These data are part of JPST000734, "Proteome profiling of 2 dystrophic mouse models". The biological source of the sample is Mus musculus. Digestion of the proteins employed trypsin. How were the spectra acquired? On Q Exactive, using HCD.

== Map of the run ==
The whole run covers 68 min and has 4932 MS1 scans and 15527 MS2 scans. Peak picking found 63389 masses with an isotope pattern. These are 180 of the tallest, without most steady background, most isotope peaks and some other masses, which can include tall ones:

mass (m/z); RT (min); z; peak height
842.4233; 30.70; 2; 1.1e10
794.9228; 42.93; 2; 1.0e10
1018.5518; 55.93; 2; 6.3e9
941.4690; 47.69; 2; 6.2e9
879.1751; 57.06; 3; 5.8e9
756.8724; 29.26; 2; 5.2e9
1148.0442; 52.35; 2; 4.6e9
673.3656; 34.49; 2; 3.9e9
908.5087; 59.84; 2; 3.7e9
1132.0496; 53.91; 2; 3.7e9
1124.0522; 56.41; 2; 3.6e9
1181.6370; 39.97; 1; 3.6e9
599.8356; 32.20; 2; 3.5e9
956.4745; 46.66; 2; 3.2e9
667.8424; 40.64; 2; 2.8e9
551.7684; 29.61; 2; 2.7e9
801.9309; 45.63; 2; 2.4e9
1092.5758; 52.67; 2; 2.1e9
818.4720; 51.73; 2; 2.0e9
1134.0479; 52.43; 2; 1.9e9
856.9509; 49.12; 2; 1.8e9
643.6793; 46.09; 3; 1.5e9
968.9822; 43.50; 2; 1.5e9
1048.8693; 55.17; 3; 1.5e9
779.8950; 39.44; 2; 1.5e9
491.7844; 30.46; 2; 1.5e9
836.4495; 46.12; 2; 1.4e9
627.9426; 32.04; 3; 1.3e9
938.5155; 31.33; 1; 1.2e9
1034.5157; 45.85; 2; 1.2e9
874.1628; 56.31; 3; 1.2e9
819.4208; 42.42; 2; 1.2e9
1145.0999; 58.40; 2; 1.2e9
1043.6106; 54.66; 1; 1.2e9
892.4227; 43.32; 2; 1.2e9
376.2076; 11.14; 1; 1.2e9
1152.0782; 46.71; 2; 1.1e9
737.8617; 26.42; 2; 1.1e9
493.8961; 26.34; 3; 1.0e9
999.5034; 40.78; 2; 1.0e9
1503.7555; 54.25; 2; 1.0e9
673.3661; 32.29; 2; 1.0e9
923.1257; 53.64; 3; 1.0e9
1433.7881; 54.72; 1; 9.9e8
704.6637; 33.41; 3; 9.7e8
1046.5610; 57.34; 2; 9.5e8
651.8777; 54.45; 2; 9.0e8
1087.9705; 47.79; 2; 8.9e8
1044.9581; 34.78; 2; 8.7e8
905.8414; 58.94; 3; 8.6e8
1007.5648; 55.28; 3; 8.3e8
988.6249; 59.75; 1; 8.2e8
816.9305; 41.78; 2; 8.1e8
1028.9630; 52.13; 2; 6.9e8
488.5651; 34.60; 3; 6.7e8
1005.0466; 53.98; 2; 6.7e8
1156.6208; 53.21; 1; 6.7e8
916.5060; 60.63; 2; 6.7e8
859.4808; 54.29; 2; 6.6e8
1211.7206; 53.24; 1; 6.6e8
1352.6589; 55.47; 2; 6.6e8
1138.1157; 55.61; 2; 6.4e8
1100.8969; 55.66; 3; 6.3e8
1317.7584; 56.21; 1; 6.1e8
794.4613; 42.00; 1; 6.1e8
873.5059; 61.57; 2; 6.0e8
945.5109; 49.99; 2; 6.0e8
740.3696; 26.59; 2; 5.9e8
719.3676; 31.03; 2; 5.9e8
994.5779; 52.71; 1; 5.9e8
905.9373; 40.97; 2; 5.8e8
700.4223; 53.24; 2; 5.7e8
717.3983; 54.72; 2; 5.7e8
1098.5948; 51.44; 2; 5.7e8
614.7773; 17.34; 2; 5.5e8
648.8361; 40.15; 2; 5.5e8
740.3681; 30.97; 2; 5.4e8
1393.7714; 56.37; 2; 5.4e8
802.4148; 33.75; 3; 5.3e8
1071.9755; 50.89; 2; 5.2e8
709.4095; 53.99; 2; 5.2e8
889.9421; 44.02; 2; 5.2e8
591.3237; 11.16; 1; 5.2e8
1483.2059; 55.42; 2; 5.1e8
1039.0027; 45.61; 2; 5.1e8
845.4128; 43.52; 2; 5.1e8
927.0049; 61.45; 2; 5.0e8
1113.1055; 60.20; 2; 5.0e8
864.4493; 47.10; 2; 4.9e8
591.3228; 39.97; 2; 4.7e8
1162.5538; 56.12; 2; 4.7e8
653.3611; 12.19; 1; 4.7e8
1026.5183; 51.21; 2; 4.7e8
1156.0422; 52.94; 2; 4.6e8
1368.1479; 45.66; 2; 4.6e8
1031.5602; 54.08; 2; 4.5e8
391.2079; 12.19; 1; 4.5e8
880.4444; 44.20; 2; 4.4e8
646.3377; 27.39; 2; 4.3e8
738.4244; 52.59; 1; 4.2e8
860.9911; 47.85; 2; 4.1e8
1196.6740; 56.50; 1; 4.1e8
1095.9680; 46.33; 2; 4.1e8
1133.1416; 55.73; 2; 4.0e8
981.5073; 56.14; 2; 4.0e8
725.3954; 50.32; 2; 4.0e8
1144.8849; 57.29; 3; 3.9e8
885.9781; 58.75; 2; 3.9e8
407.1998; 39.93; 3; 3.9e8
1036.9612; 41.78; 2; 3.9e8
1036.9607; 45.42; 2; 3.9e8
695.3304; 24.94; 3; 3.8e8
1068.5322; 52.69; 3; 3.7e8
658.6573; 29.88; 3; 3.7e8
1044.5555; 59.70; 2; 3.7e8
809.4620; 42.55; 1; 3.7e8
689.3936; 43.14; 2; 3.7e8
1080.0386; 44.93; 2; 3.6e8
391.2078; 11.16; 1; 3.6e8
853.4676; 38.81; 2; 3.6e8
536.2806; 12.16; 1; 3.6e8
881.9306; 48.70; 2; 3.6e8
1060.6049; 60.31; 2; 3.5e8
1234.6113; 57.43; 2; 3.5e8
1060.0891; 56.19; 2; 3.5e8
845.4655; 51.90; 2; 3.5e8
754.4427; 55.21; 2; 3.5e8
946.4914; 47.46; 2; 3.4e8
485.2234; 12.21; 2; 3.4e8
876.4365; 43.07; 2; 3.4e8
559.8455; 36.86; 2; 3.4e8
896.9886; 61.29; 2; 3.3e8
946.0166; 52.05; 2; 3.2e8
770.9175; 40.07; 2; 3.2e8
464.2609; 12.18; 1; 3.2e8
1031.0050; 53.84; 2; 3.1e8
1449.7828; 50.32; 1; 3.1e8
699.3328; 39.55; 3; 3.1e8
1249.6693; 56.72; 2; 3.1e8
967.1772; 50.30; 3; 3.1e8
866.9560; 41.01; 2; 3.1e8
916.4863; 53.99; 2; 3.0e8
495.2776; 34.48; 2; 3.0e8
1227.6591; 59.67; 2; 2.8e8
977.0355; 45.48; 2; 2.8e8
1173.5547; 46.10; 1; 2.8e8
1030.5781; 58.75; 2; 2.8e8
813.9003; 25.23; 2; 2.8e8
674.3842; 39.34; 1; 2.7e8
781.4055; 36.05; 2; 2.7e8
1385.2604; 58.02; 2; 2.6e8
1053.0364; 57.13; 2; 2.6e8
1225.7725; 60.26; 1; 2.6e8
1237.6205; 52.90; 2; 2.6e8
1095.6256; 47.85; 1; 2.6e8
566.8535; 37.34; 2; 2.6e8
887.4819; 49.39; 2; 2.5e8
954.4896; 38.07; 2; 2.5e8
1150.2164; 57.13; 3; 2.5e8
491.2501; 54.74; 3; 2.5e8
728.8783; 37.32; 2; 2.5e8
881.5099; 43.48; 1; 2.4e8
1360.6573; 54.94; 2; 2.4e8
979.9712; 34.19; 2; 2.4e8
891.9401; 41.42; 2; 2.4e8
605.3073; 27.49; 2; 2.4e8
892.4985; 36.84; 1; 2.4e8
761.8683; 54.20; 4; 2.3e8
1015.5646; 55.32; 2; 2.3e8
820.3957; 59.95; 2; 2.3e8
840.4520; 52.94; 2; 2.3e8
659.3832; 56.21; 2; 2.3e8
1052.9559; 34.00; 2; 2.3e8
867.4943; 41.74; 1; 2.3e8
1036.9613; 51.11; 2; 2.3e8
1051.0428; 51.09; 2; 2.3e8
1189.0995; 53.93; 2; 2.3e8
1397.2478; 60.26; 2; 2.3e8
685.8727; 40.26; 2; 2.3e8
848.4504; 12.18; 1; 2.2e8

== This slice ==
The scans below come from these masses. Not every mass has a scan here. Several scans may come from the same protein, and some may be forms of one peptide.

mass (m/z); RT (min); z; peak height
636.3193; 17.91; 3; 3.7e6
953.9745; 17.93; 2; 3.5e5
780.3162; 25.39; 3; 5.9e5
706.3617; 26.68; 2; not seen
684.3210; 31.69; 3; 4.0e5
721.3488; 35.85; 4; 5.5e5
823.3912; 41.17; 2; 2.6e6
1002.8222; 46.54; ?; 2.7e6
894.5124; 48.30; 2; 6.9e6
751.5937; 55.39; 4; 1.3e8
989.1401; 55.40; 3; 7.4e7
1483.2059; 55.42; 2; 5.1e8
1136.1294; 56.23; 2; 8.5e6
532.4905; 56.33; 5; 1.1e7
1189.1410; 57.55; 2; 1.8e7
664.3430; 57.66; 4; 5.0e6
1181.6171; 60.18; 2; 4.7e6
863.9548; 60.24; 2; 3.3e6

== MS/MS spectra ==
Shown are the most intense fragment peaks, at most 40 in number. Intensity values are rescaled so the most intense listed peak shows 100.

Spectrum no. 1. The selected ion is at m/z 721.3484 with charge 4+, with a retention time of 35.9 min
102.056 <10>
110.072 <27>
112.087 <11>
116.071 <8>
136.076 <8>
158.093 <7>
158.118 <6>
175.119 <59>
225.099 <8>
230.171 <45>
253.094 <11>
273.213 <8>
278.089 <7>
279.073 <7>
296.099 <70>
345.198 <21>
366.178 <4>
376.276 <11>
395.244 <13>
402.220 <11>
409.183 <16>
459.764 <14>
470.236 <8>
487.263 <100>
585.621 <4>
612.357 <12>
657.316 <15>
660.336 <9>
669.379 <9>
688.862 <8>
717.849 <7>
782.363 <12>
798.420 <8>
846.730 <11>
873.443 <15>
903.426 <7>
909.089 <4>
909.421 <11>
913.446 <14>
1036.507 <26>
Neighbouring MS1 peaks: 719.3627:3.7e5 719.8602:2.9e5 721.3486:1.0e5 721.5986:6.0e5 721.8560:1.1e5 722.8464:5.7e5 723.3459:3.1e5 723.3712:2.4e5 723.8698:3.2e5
Assignments: y1 (175.119), y5²⁺ (395.244), y6²⁺ (459.764), y9²⁺ (660.336), y10²⁺ (717.849), y14³⁺ (657.316), y20³⁺ (846.730), b1 (345.198), b2 (402.220), b4 (612.357), b5 (669.379), b6 (798.420), b7 (913.446), b12²⁺ (782.363), b20³⁺ (903.426), y1-NH3 (158.093), imm(E) (102.056), imm(R-NH3) (112.087), imm(Y) (136.076), tag ion (230.171)
Interpretation: (+229.16)-DGPLGEDSERYDEE(+14.02)EEAAK(+229.16)DR - 25% or (+229.16)-DGPLGEDSERYDE(+14.02)EEEAAK(+229.16)DR - 25% or (+229.16)-DGPLGEDSERYDEEE(+14.02)EAAK(+229.16)DR - 25% or (+229.16)-DGPLGEDSERYDEEEE(+14.02)AAK(+229.16)DR - 5%
The peaks do not settle the modification site.

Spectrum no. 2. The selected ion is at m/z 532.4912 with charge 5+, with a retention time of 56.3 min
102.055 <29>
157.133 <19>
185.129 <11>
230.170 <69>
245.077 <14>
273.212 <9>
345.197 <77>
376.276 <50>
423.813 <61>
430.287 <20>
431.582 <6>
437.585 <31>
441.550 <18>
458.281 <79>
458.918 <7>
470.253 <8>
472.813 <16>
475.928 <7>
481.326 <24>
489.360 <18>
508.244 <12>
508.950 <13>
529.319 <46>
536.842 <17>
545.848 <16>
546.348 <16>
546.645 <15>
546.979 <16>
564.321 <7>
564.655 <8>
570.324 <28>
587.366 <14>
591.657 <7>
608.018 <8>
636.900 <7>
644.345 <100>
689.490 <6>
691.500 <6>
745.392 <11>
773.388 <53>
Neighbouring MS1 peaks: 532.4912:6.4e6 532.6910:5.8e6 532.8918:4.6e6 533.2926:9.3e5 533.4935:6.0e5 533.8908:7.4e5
Assignments: y1 (376.276), y2 (489.360), y3²⁺ (423.813), y4²⁺ (481.326), y5²⁺ (545.848), y8²⁺ (745.392), y11³⁺ (591.657), b1 (345.197), b2 (458.281), b3 (529.319), b4 (644.345), b5 (773.388), y4-NH3²⁺ (472.813), y5-H2O²⁺ (536.842), a2 (430.287), internal LA-CO (157.133), internal LA (185.129), internal DE (245.077), imm(E) (102.055), tag ion (230.170), y5²⁺ M+1 (546.348)
Interpretation: (+229.16)-DLADELALVDVM(+15.99)EDK(+229.16)LK(+229.16) with a calcium ion in place of two protons (+37.947 Da) (unlocalised) - 90%

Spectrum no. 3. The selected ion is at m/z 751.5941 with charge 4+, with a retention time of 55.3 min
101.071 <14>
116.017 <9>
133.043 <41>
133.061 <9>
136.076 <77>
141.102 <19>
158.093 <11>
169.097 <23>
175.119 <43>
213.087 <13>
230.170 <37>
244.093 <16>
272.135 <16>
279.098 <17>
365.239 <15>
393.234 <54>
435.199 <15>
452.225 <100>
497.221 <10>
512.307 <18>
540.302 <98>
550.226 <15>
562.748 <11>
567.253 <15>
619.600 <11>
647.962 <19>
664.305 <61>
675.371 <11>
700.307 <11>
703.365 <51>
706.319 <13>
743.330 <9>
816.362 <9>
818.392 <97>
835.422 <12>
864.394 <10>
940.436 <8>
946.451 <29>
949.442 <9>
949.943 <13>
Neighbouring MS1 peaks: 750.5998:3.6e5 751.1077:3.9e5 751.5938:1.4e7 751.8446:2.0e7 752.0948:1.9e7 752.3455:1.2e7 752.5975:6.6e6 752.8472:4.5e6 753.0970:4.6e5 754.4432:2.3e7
Assignments: y1 (175.119), y3 (452.225), y4 (567.253), y5 (664.305), y17²⁺ (949.442), b1 (393.234), b2 (540.302), b3 (703.365), b4 (818.392), b5 (946.451), y1-NH3 (158.093), y2-NH3 (272.135), y3-NH3 (435.199), y4-NH3 (550.226), y17-H2O²⁺ (940.436), a1 (365.239), a2 (512.307), a3 (675.371), internal PA-CO (141.102), internal PA (169.097), internal PD (213.087), internal DQ (244.093), internal YD (279.098), imm(Q) (101.071), imm(C(cam)) (133.043), imm(Y) (136.076), tag ion (230.170), y17²⁺ M+1 (949.943)
Interpretation: (+229.16)-YFYDQC(+57.02)PAVAGYGPIEQLPDYNR plus a calcium ion in place of two protons (+37.947 Da), site not determined - 40% or anything else - 60%

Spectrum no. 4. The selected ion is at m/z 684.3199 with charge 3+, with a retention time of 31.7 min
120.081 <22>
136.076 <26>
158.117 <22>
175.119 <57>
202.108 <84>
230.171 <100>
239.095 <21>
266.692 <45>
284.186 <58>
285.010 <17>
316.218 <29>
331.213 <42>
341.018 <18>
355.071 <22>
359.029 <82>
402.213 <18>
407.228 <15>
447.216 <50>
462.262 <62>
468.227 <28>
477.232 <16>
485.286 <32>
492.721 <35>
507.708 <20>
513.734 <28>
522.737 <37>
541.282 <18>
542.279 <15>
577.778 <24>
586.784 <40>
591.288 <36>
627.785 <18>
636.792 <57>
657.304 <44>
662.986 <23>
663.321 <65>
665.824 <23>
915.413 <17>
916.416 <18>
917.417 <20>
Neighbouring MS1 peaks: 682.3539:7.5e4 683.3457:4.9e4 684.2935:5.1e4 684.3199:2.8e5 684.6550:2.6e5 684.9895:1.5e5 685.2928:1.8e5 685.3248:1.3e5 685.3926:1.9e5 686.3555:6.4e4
Assignments: y1 (175.119), y2²⁺ (266.692), y3²⁺ (331.213), y5²⁺ (462.262), y8²⁺ (665.824), b3-CH4SO (542.279), b4-CH4SO (657.304), a1 (316.218), precursor-CH4SO³⁺ (662.986), imm(F) (120.081), imm(Y) (136.076), tag ion (230.171)
Interpretation: (+229.16)-NM(+15.99)DDYEDFDEK(+229.16)R - 90%

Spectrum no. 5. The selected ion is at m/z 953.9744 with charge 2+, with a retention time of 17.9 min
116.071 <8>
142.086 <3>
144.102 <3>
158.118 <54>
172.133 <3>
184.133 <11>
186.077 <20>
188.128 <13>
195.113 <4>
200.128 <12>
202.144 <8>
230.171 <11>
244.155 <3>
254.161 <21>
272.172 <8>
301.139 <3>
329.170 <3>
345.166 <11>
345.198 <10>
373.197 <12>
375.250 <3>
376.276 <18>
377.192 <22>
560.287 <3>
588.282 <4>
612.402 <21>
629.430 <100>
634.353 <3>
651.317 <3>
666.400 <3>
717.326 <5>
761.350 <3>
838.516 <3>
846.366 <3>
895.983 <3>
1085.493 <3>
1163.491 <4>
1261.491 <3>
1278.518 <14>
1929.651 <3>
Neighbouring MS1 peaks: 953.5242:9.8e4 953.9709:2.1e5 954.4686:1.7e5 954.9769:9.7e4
Assignments: y1 (376.276), y3 (629.430), b1 (345.198), b3 (588.282), b4 (717.326), b5 (846.366), b8 (1163.491), b9 (1278.518), y3-NH3 (612.402), b9-NH3 (1261.491), a3 (560.287), internal PR (254.161), tag ion (230.171)
Interpretation: (+229.16)-DNEEETTDDPRK(+229.16) - 99%

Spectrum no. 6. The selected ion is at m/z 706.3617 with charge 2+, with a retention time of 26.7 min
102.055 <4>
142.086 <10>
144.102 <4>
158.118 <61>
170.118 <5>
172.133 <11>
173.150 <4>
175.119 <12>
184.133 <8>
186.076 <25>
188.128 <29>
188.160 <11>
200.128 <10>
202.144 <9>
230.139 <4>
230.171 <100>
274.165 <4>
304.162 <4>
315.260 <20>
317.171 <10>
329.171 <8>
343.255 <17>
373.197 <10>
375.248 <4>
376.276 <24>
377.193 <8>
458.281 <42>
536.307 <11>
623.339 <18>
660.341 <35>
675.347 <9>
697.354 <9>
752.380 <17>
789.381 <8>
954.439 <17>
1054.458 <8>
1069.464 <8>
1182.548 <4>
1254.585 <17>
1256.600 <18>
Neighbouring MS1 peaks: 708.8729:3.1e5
Assignments: y1 (376.276), y2 (536.307), y3 (623.339), y4 (752.380), y6 (954.439), y7 (1069.464), b1 (343.255), b2 (458.281), b4 (660.341), b5 (789.381), a1 (315.260), precursor-H2O²⁺ (697.354), imm(E) (102.055), tag ion (230.171)
Interpretation: (+229.16)-LDSDESC(+57.02)K(+229.16) - 99%

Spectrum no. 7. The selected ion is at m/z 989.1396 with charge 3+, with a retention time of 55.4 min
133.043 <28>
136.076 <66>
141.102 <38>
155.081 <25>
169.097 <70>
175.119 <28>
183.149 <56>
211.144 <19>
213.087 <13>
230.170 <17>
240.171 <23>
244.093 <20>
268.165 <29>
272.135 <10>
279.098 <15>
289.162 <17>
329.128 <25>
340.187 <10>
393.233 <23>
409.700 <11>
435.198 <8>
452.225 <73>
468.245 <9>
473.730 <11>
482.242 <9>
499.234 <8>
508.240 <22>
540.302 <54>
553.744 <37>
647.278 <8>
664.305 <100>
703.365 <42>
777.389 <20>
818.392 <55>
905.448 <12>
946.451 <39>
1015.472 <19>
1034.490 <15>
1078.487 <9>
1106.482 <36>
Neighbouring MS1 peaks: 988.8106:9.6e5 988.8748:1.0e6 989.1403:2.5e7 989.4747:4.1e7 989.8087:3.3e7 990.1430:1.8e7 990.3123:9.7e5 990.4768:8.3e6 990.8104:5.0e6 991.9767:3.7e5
Assignments: y1 (175.119), y2 (289.162), y3 (452.225), y5 (664.305), y6 (777.389), y7 (905.448), y8 (1034.490), b1 (393.233), b2 (540.302), b3 (703.365), b4 (818.392), b5 (946.451), b6 (1106.482), y2-NH3 (272.135), y3-NH3 (435.198), y5-NH3 (647.278), a6 (1078.487), internal PA-CO (141.102), internal GP (155.081), internal PA (169.097), internal PI-CO (183.149), internal PI (211.144), internal PD (213.087), internal DQ (244.093), internal PAV (268.165), internal YD (279.098), internal C(+57.02)PA (329.128), internal PIE (340.187), internal PIEQ (468.245), imm(C(cam)) (133.043), imm(Y) (136.076), tag ion (230.170)
Interpretation: (+229.16)-YFYDQC(+57.02)PAVAGYGPIEQLPDYNR - 99%

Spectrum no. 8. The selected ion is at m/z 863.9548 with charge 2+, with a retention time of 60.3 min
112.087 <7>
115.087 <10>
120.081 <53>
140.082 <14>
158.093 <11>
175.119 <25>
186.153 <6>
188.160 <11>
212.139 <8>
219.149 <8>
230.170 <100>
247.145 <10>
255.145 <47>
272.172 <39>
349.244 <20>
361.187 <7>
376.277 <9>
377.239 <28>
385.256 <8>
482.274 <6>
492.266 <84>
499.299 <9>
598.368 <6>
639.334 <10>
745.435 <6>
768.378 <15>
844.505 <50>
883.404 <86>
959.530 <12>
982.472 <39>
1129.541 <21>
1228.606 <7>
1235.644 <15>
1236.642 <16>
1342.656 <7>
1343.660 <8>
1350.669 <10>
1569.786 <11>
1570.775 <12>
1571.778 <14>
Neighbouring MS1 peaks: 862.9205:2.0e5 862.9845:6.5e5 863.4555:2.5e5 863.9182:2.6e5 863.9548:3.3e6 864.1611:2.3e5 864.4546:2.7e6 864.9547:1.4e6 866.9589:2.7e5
Assignments: y1 (175.119), y2 (272.172), y3 (385.256), y4 (499.299), y5 (598.368), y6 (745.435), y7 (844.505), y8 (959.530), y10 (1235.644), y11 (1350.669), b1 (377.239), b2 (492.266), b3 (639.334), b4 (768.378), b5 (883.404), b6 (982.472), b7 (1129.541), b8 (1228.606), b9 (1342.656), y1-NH3 (158.093), y2-NH3 (255.145), y4-NH3 (482.274), a1 (349.244), internal VF-CO (219.149), internal VF (247.145), internal FVN (361.187), imm(R-NH3) (112.087), imm(F) (120.081), tag ion (230.170), y10 M+1 (1236.642), b9 M+1 (1343.660)
Interpretation: (+229.16)-FDFEDVFVNIPR - 99%

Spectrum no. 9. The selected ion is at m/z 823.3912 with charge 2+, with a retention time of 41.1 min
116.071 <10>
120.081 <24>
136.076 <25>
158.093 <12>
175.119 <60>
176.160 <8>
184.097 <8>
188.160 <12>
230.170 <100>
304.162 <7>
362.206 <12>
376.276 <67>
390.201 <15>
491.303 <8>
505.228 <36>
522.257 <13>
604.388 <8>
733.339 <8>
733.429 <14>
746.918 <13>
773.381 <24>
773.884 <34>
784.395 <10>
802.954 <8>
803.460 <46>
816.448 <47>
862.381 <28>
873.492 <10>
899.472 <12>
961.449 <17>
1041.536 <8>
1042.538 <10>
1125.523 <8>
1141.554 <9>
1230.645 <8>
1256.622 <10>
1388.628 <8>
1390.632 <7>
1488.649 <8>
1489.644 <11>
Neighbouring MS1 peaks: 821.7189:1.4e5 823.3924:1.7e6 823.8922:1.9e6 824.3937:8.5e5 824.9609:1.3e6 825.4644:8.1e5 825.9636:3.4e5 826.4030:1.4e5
Assignments: y1 (175.119), y2 (304.162), y6 (784.395), y8 (1141.554), b1 (390.201), b2 (505.228), b3 (733.339), b4 (862.381), b5 (961.449), y1-NH3 (158.093), a1 (362.206), imm(F) (120.081), imm(Y) (136.076), tag ion (230.170)
Interpretation: (+229.16)-C(+57.02)DK(+100.02)EVYFAER - 90%

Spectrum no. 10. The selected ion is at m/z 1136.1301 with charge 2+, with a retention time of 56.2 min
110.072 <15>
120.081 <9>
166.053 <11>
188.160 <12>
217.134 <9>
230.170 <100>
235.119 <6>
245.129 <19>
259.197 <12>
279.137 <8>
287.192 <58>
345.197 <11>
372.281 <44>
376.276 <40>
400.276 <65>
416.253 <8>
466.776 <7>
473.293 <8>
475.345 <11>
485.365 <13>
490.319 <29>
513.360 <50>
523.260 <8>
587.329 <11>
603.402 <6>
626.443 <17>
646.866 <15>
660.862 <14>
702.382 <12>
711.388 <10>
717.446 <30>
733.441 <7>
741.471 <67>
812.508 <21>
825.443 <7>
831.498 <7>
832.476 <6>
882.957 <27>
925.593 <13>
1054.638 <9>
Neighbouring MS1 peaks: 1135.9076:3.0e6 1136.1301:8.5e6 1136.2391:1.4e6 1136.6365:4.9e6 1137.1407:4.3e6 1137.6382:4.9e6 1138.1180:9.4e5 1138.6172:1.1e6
Assignments: y1 (376.276), y2 (490.319), y3 (603.402), y4 (717.446), y5 (832.476), b1 (287.192), b2 (400.276), b3 (513.360), b4 (626.443), b5 (741.471), b6 (812.508), b7 (925.593), b8 (1054.638), y2-NH3 (473.293), a1 (259.197), a2 (372.281), a3 (485.365), tag ion (230.170)
Interpretation: (+229.16)-GIILDALEQQEDNINK(+229.16) - 99%

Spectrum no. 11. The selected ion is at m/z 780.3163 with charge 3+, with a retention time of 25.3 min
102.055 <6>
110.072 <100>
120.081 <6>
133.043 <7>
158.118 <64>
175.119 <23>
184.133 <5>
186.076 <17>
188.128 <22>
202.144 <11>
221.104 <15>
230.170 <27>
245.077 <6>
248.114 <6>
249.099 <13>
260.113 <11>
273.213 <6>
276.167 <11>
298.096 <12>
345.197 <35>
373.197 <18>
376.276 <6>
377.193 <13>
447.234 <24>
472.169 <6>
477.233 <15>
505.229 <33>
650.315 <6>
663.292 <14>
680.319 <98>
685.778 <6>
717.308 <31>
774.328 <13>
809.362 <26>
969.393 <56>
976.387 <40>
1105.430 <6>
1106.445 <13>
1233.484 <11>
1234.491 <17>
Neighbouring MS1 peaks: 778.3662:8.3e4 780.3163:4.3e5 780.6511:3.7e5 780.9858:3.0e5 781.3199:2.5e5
Assignments: y1 (175.119), y2 (276.167), y5 (680.319), y6 (809.362), y7 (969.393), y8 (1106.445), b1 (345.197), b2 (505.229), b4 (717.308), b5 (774.328), b7 (976.387), b8 (1105.430), b9 (1233.484), b10²⁺ (685.778), y5-NH3 (663.292), a2 (477.233), internal DE (245.077), internal HC(+57.02) (298.096), internal PDGSD (472.169), imm(E) (102.055), imm(H) (110.072), imm(F) (120.081), imm(C(cam)) (133.043), tag ion (230.170)
Interpretation: (+229.16)-DC(+57.02)PDGSDEQHC(+57.02)EPFC(+57.02)TR - 99%

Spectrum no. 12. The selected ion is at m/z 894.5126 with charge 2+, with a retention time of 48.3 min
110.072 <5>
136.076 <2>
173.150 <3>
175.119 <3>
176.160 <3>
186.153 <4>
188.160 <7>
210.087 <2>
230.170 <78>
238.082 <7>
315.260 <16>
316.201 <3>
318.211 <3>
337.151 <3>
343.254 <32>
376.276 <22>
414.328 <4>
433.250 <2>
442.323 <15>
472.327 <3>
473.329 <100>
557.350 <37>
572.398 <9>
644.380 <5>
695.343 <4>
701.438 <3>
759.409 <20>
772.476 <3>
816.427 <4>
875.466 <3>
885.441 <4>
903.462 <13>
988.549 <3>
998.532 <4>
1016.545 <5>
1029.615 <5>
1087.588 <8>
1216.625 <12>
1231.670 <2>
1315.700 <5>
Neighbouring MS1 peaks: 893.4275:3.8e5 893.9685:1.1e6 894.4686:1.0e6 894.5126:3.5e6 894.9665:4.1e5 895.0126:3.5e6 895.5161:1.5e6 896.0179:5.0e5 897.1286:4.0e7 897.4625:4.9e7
Assignments: y1 (376.276), y2 (473.329), y3 (572.398), y4 (701.438), y5 (772.476), y8 (1029.615), y10 (1231.670), b1 (343.254), b2 (442.323), b3 (557.350), b4 (644.380), b5 (759.409), b6 (816.427), b7 (903.462), b8 (1016.545), b9 (1087.588), b10 (1216.625), b11 (1315.700), b8-H2O (998.532), a1 (315.260), a2 (414.328), a7 (875.466), a8 (988.549), tag ion (230.170)
Interpretation: (+229.16)-LVDSDGSLAEVPK(+229.16) - 99%

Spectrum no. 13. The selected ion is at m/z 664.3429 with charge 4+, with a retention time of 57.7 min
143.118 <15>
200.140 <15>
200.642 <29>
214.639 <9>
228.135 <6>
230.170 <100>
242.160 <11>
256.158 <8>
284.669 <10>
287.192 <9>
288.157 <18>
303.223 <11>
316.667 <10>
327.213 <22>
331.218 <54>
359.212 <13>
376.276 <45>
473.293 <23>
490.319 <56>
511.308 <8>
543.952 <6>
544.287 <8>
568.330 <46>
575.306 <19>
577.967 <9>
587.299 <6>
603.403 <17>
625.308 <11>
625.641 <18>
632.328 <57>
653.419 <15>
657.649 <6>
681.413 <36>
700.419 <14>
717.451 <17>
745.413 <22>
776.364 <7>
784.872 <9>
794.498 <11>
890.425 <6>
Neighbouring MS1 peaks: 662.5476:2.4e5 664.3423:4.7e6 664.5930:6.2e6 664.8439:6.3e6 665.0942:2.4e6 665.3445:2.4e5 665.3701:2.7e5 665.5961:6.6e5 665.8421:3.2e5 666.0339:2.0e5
Compared with scan 10, this peptide measures about 383.10 Da heavier. Shared peaks include that scan's y1, y2, y3 and y4.
Assignments: y1 (376.276), y2 (490.319), y3 (603.403), y4 (717.451), y11²⁺ (784.872), b1 (331.218), b3 (575.306), b4 (632.328), b5 (745.413), y2-NH3 (473.293), y4-NH3 (700.419), y11-NH3²⁺ (776.364), y13-NH3²⁺ (890.425), b3-CH4SO (511.308), b4-CH4SO (568.330), b5-CH4SO (681.413), b6-CH4SO (794.498), a1 (303.223), internal NI-CO (200.140), internal NI (228.135), tag ion (230.170)
Interpretation: (+229.16)-TPM(+15.99)GIILDALEQQEDNINK(+229.16) plus a calcium ion in place of two protons (+37.947 Da), site not determined - 80% or (+229.16)-TP(+15.99)MGIILDALEQQEDNINK(+229.16) and a calcium ion in place of two protons (+37.947 Da), position not fixed by the fragments - 10%
The peaks do not settle the modification site.

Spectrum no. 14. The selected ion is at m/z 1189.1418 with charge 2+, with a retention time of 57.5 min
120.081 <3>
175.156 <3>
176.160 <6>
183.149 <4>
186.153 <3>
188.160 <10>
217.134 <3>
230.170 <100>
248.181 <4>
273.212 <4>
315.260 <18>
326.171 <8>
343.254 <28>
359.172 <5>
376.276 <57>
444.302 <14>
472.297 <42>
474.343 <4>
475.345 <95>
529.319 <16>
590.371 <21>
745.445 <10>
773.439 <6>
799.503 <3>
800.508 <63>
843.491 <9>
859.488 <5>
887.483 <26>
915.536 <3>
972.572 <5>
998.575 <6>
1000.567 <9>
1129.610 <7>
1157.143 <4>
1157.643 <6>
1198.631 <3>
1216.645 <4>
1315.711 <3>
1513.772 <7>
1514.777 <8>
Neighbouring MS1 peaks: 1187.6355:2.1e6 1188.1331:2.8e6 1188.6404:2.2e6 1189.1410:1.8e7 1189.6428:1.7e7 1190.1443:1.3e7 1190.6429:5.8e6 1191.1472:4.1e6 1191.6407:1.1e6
Assignments: y1 (376.276), y2 (475.345), y3 (590.371), y5 (800.508), y6 (915.536), b1 (343.254), b2 (472.297), b3 (529.319), b5 (773.439), b6 (887.483), b7 (1000.567), b8 (1129.610), b9 (1216.645), b10 (1315.711), y7-CH4SO (998.575), b9-H2O (1198.631), b12-CH4SO (1513.772), a1 (315.260), a2 (444.302), a5 (745.445), a6 (859.488), a7 (972.572), precursor-CH4SO²⁺ (1157.143), internal DPI (326.171), internal PFN (359.172), imm(F) (120.081), tag ion (230.170), precursor-CH4SO²⁺ M+1 (1157.643), b12-CH4SO M+1 (1514.777)
Interpretation: (+229.16)-LEGPFNIESVM(+15.99)DPIDVK(+229.16) - 99%

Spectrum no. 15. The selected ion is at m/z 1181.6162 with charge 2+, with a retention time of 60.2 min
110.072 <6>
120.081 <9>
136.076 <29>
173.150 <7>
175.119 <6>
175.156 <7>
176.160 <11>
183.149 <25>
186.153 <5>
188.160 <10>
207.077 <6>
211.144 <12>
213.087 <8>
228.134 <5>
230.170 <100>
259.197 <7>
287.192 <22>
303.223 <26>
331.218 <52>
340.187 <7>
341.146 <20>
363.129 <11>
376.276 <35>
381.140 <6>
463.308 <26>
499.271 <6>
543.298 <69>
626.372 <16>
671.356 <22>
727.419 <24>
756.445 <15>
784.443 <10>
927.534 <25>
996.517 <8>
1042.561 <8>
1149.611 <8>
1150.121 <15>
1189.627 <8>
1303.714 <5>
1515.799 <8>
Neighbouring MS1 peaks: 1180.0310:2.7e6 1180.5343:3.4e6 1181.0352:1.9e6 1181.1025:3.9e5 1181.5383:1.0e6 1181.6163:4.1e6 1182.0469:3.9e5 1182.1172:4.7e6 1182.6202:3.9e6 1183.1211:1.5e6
Assignments: y1 (376.276), y2 (463.308), y3 (626.372), y4 (727.419), y6 (927.534), y7 (1042.561), y8 (1189.627), b1 (331.218), b3 (543.298), b4 (671.356), b5 (784.443), b7-CH4SO (996.517), a1 (303.223), a5 (756.445), precursor-CH4SO²⁺ (1149.611), internal PD (213.087), internal PDQ (341.146), imm(F) (120.081), imm(Y) (136.076), tag ion (230.170), precursor-CH4SO²⁺ M+1 (1150.121)
Interpretation: (+229.16)-TPDQIM(+15.99)ELFDSITYSK(+229.16) - 99%

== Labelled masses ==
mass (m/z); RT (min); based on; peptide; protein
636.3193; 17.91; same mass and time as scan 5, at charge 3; (+229.16)-DNEEETTDDPRK(+229.16); Cdc5l
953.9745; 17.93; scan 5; (+229.16)-DNEEETTDDPRK(+229.16); Cdc5l
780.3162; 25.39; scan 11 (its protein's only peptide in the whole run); (+229.16)-DC(+57.02)PDGSDEQHC(+57.02)EPFC(+57.02)TR; Sorl1 (rests on one peptide)
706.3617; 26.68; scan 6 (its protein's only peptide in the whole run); (+229.16)-LDSDESC(+57.02)K(+229.16); Dstyk (rests on one peptide)
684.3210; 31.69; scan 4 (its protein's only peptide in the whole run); (+229.16)-NM(+15.99)DDYEDFDEK(+229.16)R; Lmbrd2 (rests on one peptide)
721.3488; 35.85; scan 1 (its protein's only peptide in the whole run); (+229.16)-DGPLGEDSERYDEE(+14.02)EEAAK(+229.16)DR (site uncertain); Gys1 (rests on one peptide)
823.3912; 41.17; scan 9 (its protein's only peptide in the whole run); (+229.16)-C(+57.02)DK(+100.02)EVYFAER; Crip1 (rests on one peptide)
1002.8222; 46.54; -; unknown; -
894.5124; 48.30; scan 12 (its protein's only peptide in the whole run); (+229.16)-LVDSDGSLAEVPK(+229.16); Steap3 (rests on one peptide)
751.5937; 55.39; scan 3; (+229.16)-YFYDQC(+57.02)PAVAGYGPIEQLPDYNR with a calcium ion in place of two protons (+37.947 Da); the site is not settled (only a guess); Uqcrc1, if the peptide is right
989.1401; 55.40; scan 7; (+229.16)-YFYDQC(+57.02)PAVAGYGPIEQLPDYNR; Uqcrc1
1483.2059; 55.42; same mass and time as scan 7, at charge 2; (+229.16)-YFYDQC(+57.02)PAVAGYGPIEQLPDYNR; Uqcrc1
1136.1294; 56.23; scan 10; (+229.16)-GIILDALEQQEDNINK(+229.16); Arl6ip5
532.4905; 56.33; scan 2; (+229.16)-DLADELALVDVM(+15.99)EDK(+229.16)LK(+229.16) plus a calcium ion in place of two protons (+37.947 Da), site not determined; Ldha
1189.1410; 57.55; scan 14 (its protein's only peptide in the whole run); (+229.16)-LEGPFNIESVM(+15.99)DPIDVK(+229.16); Gpc4 (or a close relative) (rests on one peptide)
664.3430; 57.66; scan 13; (+229.16)-TPM(+15.99)GIILDALEQQEDNINK(+229.16) with a calcium ion in place of two protons (+37.947 Da); the site is not settled (site uncertain); Arl6ip5
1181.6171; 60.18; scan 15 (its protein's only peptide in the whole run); (+229.16)-TPDQIM(+15.99)ELFDSITYSK(+229.16); Anpep (rests on one peptide)
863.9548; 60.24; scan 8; (+229.16)-FDFEDVFVNIPR; Ndufa9

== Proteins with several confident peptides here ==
- Scans 10 and 13: 2 peptides of PRA1 family protein 3 (Arl6ip5, Q8R5J9). These scans cover residues 160-178 of its 188 residues.